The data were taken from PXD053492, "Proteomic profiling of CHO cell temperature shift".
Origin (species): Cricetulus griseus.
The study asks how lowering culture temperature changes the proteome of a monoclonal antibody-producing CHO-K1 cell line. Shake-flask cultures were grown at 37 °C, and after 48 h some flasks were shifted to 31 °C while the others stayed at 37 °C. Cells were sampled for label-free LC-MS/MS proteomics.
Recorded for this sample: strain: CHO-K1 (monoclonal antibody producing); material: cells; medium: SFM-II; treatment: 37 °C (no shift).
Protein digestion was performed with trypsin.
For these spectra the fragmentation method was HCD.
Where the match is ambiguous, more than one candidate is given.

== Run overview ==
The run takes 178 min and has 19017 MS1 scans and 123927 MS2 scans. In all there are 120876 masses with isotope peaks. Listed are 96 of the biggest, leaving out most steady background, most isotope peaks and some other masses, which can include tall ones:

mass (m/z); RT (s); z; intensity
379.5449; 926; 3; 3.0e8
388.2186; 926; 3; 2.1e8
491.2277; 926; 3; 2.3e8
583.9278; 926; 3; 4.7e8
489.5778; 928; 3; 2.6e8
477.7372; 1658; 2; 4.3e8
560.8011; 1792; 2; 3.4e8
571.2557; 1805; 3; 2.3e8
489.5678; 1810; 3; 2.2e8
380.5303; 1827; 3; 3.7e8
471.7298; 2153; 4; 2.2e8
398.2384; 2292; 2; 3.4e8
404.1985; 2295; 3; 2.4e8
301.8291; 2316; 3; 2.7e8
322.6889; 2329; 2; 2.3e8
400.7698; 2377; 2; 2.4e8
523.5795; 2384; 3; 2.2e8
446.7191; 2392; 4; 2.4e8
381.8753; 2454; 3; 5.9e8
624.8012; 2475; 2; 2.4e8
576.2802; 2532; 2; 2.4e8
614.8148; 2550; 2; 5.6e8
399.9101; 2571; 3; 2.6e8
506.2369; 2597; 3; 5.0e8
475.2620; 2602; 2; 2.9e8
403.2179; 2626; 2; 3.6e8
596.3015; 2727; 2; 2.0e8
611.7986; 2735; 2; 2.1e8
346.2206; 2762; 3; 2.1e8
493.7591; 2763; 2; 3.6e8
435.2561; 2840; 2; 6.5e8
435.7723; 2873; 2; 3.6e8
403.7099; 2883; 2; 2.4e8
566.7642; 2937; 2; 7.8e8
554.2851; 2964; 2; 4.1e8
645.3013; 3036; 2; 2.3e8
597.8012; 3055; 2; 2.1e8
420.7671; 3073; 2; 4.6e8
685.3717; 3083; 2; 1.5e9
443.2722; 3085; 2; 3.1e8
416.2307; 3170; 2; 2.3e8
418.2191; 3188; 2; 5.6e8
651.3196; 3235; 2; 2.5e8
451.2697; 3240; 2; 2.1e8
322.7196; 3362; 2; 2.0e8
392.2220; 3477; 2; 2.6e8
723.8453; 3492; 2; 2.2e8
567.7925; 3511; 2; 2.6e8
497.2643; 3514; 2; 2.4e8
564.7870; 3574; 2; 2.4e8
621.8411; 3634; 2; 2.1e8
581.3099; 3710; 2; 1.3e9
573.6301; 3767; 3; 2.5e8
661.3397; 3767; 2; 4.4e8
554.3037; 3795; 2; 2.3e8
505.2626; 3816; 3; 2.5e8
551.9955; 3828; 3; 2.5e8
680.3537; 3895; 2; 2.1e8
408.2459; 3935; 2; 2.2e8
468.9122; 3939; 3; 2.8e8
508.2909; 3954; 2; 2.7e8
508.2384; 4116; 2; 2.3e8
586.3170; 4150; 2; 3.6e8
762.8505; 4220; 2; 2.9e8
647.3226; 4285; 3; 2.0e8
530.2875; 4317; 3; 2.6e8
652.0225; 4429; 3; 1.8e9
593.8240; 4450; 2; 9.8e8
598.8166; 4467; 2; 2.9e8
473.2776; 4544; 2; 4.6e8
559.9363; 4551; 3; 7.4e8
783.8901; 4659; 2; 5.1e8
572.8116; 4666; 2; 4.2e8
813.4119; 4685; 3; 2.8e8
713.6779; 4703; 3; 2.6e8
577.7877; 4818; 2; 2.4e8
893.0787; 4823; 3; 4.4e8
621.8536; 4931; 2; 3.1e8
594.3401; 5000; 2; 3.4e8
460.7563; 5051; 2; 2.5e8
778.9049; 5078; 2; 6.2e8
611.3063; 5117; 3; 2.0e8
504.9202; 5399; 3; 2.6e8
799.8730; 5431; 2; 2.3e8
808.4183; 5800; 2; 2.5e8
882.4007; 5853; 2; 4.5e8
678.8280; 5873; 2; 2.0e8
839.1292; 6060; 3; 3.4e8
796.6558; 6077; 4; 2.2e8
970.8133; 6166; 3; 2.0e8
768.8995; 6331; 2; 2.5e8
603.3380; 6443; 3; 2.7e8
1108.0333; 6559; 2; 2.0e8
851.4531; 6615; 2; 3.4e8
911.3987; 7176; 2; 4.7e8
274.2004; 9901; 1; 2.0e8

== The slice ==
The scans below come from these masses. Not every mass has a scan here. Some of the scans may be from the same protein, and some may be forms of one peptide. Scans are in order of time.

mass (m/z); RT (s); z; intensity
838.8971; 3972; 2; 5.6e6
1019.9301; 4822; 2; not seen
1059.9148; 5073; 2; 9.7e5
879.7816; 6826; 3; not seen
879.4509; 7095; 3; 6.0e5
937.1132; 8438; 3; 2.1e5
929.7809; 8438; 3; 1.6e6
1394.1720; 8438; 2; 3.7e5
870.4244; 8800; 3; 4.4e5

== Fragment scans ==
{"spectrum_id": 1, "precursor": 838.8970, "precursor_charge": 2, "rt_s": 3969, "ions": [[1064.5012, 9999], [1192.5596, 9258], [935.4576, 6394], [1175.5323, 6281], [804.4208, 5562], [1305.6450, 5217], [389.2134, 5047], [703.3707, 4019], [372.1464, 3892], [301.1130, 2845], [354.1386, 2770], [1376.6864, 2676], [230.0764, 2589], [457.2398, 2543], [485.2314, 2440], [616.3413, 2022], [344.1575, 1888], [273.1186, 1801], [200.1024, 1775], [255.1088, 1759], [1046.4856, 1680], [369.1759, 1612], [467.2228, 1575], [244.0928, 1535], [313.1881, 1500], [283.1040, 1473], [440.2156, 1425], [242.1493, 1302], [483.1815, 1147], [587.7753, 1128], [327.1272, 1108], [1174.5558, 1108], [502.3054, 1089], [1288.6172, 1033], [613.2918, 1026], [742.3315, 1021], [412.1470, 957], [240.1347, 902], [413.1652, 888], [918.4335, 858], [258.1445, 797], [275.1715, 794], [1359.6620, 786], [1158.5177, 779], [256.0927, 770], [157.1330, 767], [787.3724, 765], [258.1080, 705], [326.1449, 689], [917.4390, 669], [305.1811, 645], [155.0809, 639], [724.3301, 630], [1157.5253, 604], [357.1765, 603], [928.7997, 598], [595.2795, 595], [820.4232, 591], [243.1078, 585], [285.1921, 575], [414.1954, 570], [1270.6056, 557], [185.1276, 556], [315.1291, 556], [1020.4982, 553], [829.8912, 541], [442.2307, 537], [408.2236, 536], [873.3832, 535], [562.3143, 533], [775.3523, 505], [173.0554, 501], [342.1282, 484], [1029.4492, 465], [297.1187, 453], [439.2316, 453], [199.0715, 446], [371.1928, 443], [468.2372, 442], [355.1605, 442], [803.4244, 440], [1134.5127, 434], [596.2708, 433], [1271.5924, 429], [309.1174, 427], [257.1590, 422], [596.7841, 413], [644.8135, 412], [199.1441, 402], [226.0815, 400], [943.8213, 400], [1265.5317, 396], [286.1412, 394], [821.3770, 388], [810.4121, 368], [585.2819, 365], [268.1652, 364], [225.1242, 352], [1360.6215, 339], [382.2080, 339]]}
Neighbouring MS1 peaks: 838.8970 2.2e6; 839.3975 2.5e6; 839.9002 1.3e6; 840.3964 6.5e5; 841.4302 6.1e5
Top candidate: GDGAALQEMTSNINQK
Match probability: 99%
Protein: Pre-rRNA-processing protein TSR2 homolog (Tsr2, A0A061HUT4)
Fragment matches:
y2	275.17
y3	389.21
y5	616.34
y6	703.37
y7	804.42
y8	935.46
y8++	468.24
y9	1064.50
y10	1192.56
y10++	596.78
y11	1305.65
y12	1376.69
b2	173.06
b3	230.08
b4	301.11
b5	372.15
b6	485.23
b7	613.29
b8	742.33
b9	873.38
y2-H2O	257.16
y2-NH3	258.14
y8-H2O	917.44
y8-NH3	918.43
y9-H2O	1046.49
y10-H2O	1174.56
y10-NH3	1175.53
y10-H2O++	587.78
y11-NH3	1288.62
y11-NH3++	644.81
y12-NH3	1359.66
b4-H2O	283.10
b5-H2O	354.14
b6-H2O	467.22
b7-H2O	595.28
b7-NH3	596.27
b8-H2O	724.33
a4	273.12
a5	344.16
a6	457.24
parent-H2O++	829.89
AL-CO internal	157.13
AL internal	185.13
GAA internal	200.10
LQ internal	242.15
NQ internal	243.11
DGA internal	244.09
QE internal	258.11
ALQ internal	313.19
DGAA internal	315.13
LQE internal	371.19
ALQE internal	442.23

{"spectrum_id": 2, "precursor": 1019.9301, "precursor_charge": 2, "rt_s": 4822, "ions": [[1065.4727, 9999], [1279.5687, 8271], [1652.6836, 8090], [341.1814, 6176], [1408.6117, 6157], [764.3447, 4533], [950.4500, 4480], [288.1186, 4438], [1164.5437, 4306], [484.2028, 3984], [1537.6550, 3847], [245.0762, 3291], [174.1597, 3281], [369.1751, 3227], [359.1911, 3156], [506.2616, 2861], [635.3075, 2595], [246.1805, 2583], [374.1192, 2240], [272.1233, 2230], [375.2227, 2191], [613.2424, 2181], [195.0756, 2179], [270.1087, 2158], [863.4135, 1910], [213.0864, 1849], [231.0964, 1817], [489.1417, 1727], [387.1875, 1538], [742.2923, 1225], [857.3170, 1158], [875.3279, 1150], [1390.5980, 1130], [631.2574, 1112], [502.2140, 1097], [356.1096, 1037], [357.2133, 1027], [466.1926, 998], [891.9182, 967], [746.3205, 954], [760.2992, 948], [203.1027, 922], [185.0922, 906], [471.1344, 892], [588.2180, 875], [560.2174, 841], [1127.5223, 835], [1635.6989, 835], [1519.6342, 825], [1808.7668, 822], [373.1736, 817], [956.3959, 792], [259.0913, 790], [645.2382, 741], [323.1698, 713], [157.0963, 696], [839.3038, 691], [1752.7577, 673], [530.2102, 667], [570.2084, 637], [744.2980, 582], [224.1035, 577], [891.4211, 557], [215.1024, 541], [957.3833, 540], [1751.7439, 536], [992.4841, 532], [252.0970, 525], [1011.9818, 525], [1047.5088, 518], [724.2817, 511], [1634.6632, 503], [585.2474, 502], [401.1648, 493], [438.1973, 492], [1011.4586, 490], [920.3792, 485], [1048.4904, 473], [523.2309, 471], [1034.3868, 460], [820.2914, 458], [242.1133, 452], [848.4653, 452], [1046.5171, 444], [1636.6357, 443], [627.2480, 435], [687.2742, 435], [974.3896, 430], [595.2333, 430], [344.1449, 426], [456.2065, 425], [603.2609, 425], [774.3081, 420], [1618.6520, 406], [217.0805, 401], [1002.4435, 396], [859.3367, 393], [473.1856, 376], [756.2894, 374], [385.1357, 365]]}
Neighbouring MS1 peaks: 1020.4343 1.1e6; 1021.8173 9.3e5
Top candidate: ETGVDEEDVDSVEEMEVK
Match probability: 99%
Protein: Pre-rRNA-processing protein TSR2 homolog (Tsr2, A0A061HUT4)
Fragment matches:
y2	246.18
y3	375.22
y4	506.26
y5	635.31
y6	764.34
y7	863.41
y8	950.45
y9	1065.47
y10	1164.54
y11	1279.57
y12	1408.61
y13	1537.66
y14	1652.68
y15	1751.74
y16	1808.77
b2	231.10
b3	288.12
b4	387.19
b5	502.21
b6	631.26
b7	760.30
b8	875.33
b9	974.39
y3-H2O	357.21
y12-H2O	1390.60
y13-H2O	1519.63
y14-H2O	1634.66
b2-H2O	213.09
b3-H2O	270.11
b4-H2O	369.18
b5-H2O	484.20
b6-H2O	613.24
b7-H2O	742.29
b8-H2O	857.32
a2	203.10
a4	359.19
a6	603.26
GV internal	157.10
VD internal	215.10
DE-CO internal	217.08
DE internal	245.08
EE internal	259.09
GVD internal	272.12
VDE internal	344.14
DEE-H2O internal	356.11
TGVD internal	373.17
DEE internal	374.12
GVDE internal	401.16
VDEE internal	473.19
DEED internal	489.14
y15 M+1	1752.76

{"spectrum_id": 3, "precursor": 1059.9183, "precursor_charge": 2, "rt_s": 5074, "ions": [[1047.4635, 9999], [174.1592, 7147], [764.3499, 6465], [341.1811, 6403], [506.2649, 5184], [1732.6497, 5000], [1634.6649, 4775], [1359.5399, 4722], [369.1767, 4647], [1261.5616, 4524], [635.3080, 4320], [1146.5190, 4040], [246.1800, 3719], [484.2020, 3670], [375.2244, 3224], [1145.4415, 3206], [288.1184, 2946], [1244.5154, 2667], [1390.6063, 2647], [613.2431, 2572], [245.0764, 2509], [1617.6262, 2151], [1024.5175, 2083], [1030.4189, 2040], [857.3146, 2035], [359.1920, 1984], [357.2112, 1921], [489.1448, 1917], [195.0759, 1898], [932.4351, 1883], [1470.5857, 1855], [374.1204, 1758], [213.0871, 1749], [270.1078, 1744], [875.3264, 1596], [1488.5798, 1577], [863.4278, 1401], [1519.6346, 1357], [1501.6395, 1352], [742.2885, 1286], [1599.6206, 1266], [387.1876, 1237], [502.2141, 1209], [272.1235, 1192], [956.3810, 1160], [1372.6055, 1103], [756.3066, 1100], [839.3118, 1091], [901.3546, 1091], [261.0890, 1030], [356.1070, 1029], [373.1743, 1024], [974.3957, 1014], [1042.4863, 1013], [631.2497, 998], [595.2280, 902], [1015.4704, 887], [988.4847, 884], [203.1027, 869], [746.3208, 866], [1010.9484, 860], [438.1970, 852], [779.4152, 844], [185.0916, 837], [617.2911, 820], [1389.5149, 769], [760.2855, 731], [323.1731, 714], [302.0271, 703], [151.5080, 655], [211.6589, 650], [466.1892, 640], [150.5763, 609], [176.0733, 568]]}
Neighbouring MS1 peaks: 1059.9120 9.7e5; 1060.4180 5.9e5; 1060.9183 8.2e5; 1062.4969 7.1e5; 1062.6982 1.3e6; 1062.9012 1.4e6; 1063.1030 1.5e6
Against scan 2, the neutral mass is about 79.98 Da heavier. Recurring here: scan 2's b5, b8, b9, y2, y3, y4, y5 and y6. Moved by the same mass: scan 2's y8 to 1030.42, y9 to 1145.44, y10 to 1244.52, y11 to 1359.54, y12 to 1488.58.
Top candidate: ETGVDEEDVDS(+79.97)VEEMEVK
Match probability: 99%
Protein: Pre-rRNA-processing protein TSR2 homolog (Tsr2, A0A061HUT4)
Fragment matches:
y2	246.18
y3	375.22
y4	506.26
y5	635.31
y6	764.35
y8	1030.42
y9	1145.44
y10	1244.52
y11	1359.54
y12	1488.58
y13	1617.63
y14	1732.65
b3	288.12
b4	387.19
b5	502.21
b8	875.33
b9	974.40
y3-H2O	357.21
y5-H2O	617.29
y8-H3PO4	932.44
y9-H3PO4	1047.46
y11-H3PO4	1261.56
y12-H3PO4	1390.61
y13-H3PO4	1519.63
y13-H2O	1599.62
y14-H3PO4	1634.66
b2-H2O	213.09
b3-H2O	270.11
b4-H2O	369.18
b5-H2O	484.20
b6-H2O	613.24
b7-H2O	742.29
b8-H2O	857.31
b9-H2O	956.38
a2	203.10
a4	359.19
DE internal	245.08
EM internal	261.09
GVD internal	272.12
DEE-H2O internal	356.11
TGVD internal	373.17
DEE internal	374.12
DEED internal	489.14

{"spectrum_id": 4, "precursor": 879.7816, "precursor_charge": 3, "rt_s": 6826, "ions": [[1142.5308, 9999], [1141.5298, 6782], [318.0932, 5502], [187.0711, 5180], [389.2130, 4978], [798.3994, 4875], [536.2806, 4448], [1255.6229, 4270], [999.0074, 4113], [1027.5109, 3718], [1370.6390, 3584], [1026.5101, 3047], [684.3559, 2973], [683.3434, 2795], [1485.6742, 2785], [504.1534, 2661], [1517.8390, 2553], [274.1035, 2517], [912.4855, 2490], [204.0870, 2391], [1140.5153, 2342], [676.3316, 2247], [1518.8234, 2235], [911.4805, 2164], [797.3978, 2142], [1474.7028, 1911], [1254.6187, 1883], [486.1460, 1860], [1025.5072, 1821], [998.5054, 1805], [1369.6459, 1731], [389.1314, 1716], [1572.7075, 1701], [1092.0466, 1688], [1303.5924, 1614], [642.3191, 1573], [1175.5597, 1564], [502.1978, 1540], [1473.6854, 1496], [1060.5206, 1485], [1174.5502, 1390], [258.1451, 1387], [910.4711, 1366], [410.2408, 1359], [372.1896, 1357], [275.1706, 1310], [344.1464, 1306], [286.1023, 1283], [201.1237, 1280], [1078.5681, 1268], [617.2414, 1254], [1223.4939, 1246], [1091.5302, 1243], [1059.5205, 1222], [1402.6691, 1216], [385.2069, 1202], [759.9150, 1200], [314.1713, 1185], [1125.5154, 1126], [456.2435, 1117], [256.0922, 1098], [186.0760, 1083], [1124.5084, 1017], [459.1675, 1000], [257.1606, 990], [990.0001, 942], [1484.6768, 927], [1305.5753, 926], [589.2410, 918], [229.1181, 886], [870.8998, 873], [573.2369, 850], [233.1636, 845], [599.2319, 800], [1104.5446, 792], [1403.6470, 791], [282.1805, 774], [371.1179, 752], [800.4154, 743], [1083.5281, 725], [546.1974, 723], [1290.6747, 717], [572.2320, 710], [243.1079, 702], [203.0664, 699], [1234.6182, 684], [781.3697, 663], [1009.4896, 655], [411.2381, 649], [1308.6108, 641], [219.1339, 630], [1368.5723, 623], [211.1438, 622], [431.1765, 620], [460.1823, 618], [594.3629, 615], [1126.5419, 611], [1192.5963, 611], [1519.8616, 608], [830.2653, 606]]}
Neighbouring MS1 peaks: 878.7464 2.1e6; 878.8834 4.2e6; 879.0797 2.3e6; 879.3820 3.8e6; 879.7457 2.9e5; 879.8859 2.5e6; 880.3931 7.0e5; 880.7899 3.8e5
Top candidate: AALEAWPALQIAVEN(+0.98)GFGGVHTQEK
Match probability: 85%
Protein: Pre-rRNA-processing protein TSR2 homolog (Tsr2, A0A061HUT4)
Fragment matches:
y7	798.40
y10	1059.52
y11	1174.55
y12	1303.59
y13	1402.67
y14	1473.69
y19++	998.51
y20++	1091.53
b4	385.21
b5	456.24
b6	642.32
y2-H2O	258.15
y7-NH3	781.37
y19-NH3++	990.00
y19++ M+1	999.01
y10 M+1	1060.52
y11 M+1	1175.56

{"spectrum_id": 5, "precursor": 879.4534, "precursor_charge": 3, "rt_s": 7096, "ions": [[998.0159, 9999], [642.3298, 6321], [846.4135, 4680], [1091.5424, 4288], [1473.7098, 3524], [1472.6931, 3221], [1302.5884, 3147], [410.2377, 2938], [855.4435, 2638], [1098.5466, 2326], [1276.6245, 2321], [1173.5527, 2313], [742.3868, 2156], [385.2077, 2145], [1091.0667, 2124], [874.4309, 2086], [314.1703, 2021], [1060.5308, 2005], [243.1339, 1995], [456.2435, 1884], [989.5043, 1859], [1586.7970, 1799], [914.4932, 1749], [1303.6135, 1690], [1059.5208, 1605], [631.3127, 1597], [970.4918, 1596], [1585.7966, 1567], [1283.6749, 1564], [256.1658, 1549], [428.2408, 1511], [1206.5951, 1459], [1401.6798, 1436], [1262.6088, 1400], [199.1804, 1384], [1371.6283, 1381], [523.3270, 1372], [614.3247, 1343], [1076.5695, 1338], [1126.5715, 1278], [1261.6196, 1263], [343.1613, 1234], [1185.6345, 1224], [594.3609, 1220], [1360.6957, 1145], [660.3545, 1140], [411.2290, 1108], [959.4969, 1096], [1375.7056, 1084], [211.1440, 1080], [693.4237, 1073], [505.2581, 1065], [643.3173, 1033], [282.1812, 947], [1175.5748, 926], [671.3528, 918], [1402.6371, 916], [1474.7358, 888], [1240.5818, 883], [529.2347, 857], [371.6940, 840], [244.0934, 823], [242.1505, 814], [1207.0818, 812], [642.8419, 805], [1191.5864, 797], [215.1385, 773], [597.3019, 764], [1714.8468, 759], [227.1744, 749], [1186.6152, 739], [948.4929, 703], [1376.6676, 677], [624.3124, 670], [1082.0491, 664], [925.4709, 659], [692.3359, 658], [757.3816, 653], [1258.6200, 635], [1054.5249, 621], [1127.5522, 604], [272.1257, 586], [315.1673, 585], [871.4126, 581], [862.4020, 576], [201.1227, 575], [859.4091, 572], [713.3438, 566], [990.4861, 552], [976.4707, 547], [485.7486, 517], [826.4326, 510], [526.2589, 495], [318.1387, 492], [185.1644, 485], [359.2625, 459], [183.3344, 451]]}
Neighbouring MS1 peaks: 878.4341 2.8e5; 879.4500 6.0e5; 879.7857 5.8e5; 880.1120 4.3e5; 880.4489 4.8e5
Relative to scan 4, this peptide measures about 0.98 Da lighter. Recurring here: scan 4's b4, b5, b6 and y10. Moved by the same mass, divided by the ion's charge: that scan's y11 to 1173.55, y12 to 1302.59, y13 to 1401.68, y14 to 1472.69, y19++ to 998.02.
Top candidate: AALEAWPALQIAVENGFGGVHTQEK
Match probability: 99%
Protein: Pre-rRNA-processing protein TSR2 homolog (Tsr2, A0A061HUT4)
Fragment matches:
y4	505.26
y8	855.44
y10	1059.52
y11	1173.55
y12	1302.59
y13	1401.68
y14	1472.69
y15	1585.80
y19++	998.02
y20++	1091.07
y21++	1126.57
b3	256.17
b4	385.21
b5	456.24
b6	642.33
y13-H2O++	692.34
y19-NH3++	989.50
y20-H2O++	1082.05
b6-H2O	624.31
a6	614.32
PAL internal	282.18
ALE internal	314.17
VEN internal	343.16
PALQ internal	410.24
PALQI internal	523.33
PALQIA internal	594.36
y10 M+1	1060.53
y15 M+1	1586.80
Likely also present: RAEISNAIDQYVTDTIGEGEDLVK, charge 3, m/z 879.44; its peaks: y3 359.26, y6 660.35, b7 742.39, y8 846.41, y9 959.50, b9 970.49, b10 1098.55, y11 1175.57, b11 1261.62, y12 1276.62

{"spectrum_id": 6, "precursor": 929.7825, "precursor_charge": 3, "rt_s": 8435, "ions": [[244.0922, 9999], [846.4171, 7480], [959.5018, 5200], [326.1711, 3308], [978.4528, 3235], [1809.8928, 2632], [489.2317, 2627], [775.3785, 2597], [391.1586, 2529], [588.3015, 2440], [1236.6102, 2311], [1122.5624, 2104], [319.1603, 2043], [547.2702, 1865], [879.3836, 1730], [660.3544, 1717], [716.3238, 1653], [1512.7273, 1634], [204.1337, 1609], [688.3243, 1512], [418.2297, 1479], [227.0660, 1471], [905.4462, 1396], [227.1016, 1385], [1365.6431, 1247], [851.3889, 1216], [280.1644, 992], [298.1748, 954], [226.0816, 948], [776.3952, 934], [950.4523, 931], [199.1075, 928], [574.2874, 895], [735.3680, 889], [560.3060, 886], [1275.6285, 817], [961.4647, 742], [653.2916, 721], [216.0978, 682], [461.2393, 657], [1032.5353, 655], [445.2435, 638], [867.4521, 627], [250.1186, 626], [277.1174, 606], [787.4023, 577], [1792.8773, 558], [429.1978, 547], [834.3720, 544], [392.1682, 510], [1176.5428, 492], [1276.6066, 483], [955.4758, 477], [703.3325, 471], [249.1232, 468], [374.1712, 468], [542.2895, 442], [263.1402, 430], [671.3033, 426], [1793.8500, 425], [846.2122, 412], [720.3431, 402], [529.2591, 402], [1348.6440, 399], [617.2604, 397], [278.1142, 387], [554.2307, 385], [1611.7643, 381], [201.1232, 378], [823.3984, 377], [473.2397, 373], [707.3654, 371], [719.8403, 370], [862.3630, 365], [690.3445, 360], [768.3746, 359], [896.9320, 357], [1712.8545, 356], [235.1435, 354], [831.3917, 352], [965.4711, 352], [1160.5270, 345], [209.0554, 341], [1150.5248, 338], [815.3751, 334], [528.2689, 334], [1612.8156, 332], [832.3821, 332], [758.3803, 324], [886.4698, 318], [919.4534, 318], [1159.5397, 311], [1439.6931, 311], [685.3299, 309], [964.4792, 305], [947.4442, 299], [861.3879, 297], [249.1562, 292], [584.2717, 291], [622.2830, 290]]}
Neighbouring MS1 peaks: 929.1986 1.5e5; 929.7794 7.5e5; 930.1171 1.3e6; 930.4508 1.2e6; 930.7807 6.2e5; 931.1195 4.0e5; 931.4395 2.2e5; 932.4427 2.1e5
Top candidate: DQFPEVYVPTVFENYIADIEVDGK
Match probability: 99%
Protein: a variant or close relative of Transforming protein RhoA-like protein (H671_4g12612, A0A061I739)
Fragment matches:
y2	204.13
y3	319.16
y4	418.23
y5	547.27
y6	660.35
y7	775.38
y8	846.42
y9	959.50
y10	1122.56
y11	1236.61
y12	1365.64
y13	1512.73
y14	1611.76
y15	1712.85
y16	1809.89
y16++	905.45
b2	244.09
b3	391.16
b5	617.26
b6	716.32
b7	879.38
b8	978.45
b10	1176.54
b11	1275.63
y5-H2O	529.26
y12-NH3	1348.64
y16-NH3	1792.88
y16-NH3++	896.93
b2-H2O	226.08
b2-NH3	227.07
b7-H2O	861.39
b7-NH3	862.36
b10-NH3	1159.54
a2	216.10
a6	688.32
a7	851.39
PT internal	199.11
TV internal	201.12
PE internal	227.10
VY-CO internal	235.14
FE-CO internal	249.12
NY-CO internal	250.12
VY internal	263.14
FE internal	277.12
NY internal	278.11
VPT-H2O internal	280.16
VPT internal	298.17
PEV internal	326.17
FPE internal	374.17
ADIE internal	429.20
PTVF internal	445.24
YVPT internal	461.24
FPEV internal	473.24
PEVY internal	489.23
PTVFE internal	574.29
PEVYV internal	588.30

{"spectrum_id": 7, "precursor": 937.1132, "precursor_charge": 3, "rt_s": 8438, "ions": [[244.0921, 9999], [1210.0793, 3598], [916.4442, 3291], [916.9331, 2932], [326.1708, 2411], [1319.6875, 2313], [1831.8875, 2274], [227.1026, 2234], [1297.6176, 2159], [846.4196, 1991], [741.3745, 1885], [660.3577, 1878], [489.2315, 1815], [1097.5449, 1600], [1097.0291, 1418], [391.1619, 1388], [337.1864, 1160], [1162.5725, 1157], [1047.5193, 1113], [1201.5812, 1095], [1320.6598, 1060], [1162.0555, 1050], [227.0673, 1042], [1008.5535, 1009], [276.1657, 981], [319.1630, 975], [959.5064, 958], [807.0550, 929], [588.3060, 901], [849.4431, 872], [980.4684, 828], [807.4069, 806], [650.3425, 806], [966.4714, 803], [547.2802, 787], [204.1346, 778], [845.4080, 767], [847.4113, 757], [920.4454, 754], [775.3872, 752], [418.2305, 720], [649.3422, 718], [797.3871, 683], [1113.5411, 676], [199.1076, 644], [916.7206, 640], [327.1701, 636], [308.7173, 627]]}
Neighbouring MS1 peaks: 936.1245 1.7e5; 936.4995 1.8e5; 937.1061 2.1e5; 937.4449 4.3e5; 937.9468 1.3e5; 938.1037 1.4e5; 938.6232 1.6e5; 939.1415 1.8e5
Relative to scan 6, this peptide measures about 21.99 Da heavier. Shared peaks include that scan's y2, y3, y4, y5, y6, y7, y8 and y9. Shifted by that mass, divided by the ion's charge: scan 6's y16 to 1831.89, y16++ to 916.44.
Top candidate: DQFPEVYVPTVFENYIADIEVDGK, carrying a sodium ion in place of a proton (+21.982 Da) at an undetermined site
Match probability: 90%
Protein: a variant or close relative of Transforming protein RhoA-like protein (H671_4g12612, A0A061I739)
Fragment matches:
y2	204.13
y3	319.16
y4	418.23
y5	547.28
y6	660.36
y7	775.39
y8	846.42
y9	959.51
y16	1831.89
y16++	916.44
y18++	1047.52
y19++	1097.03
y21++	1210.08
b2	244.09
b3	391.16
y21-NH3++	1201.58
b2-NH3	227.07
PT internal	199.11
PE internal	227.10
PEV internal	326.17
PEVY internal	489.23
PEVYV internal	588.31

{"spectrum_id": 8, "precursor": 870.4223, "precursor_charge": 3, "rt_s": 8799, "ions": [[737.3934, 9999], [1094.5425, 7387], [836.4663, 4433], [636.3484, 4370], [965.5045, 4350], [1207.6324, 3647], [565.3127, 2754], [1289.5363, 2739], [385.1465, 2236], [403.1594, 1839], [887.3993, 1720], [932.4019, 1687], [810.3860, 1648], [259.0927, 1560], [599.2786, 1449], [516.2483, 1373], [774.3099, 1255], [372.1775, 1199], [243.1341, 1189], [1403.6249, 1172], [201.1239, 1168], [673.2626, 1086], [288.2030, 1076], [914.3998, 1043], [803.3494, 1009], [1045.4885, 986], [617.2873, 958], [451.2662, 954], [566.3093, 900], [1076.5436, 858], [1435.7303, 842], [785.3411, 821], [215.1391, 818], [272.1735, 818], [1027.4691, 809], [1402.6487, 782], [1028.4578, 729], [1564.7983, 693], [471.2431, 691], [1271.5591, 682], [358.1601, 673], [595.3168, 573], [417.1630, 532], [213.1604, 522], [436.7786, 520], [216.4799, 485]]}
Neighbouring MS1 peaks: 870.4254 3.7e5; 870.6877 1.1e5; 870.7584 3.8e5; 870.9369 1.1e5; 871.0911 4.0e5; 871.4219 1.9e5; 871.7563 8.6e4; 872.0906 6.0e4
Top candidate: ESWLTGEEIEDIIEEVTANYIR
Match probability: 99%
Protein: IQ motif containing GTPase activating protein 2 (Iqgap2, A0A8C2MQW5)
Fragment matches:
y2	288.20
y3	451.27
y4	565.31
y5	636.35
y6	737.39
y7	836.47
y8	965.50
y9	1094.54
y10	1207.63
y12	1435.73
y13	1564.80
b3	403.16
b4	516.25
b5	617.29
b7	803.35
b8	932.40
b9	1045.49
b11	1289.54
b12	1402.65
y9-H2O	1076.54
y10-H2O++	595.32
b3-H2O	385.15
b5-H2O	599.28
b7-H2O	785.34
b8-H2O	914.40
b9-H2O	1027.47
b11-H2O	1271.56
VT internal	201.12
LT internal	215.14
EI internal	243.13
EE internal	259.09
IED internal	358.16
EEI internal	372.18
TGEE internal	417.16
IEDI internal	471.24

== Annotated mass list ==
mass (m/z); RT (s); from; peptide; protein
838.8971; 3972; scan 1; GDGAALQEMTSNINQK; Tsr2
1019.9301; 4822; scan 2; ETGVDEEDVDSVEEMEVK; Tsr2
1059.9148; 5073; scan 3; ETGVDEEDVDS(+79.97)VEEMEVK; Tsr2
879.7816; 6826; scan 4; AALEAWPALQIAVEN(+0.98)GFGGVHTQEK; Tsr2
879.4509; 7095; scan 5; AALEAWPALQIAVENGFGGVHTQEK; Tsr2
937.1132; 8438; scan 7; DQFPEVYVPTVFENYIADIEVDGK and a sodium ion in place of a proton (+21.982 Da), position not fixed by the fragments; a variant or close relative of Transforming protein RhoA-like protein (A0A061I739)
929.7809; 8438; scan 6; DQFPEVYVPTVFENYIADIEVDGK; a variant or close relative of Transforming protein RhoA-like protein (A0A061I739)
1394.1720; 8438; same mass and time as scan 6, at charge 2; DQFPEVYVPTVFENYIADIEVDGK; a variant or close relative of Transforming protein RhoA-like protein (A0A061I739)
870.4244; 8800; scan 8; ESWLTGEEIEDIIEEVTANYIR; Iqgap2

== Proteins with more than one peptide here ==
- Scans 1, 2, 3, 4 and 5: 3 peptides of Pre-rRNA-processing protein TSR2 homolog (Tsr2, A0A061HUT4). These scans cover residues 19-43, 104-119 and 133-150 of its 203 residues.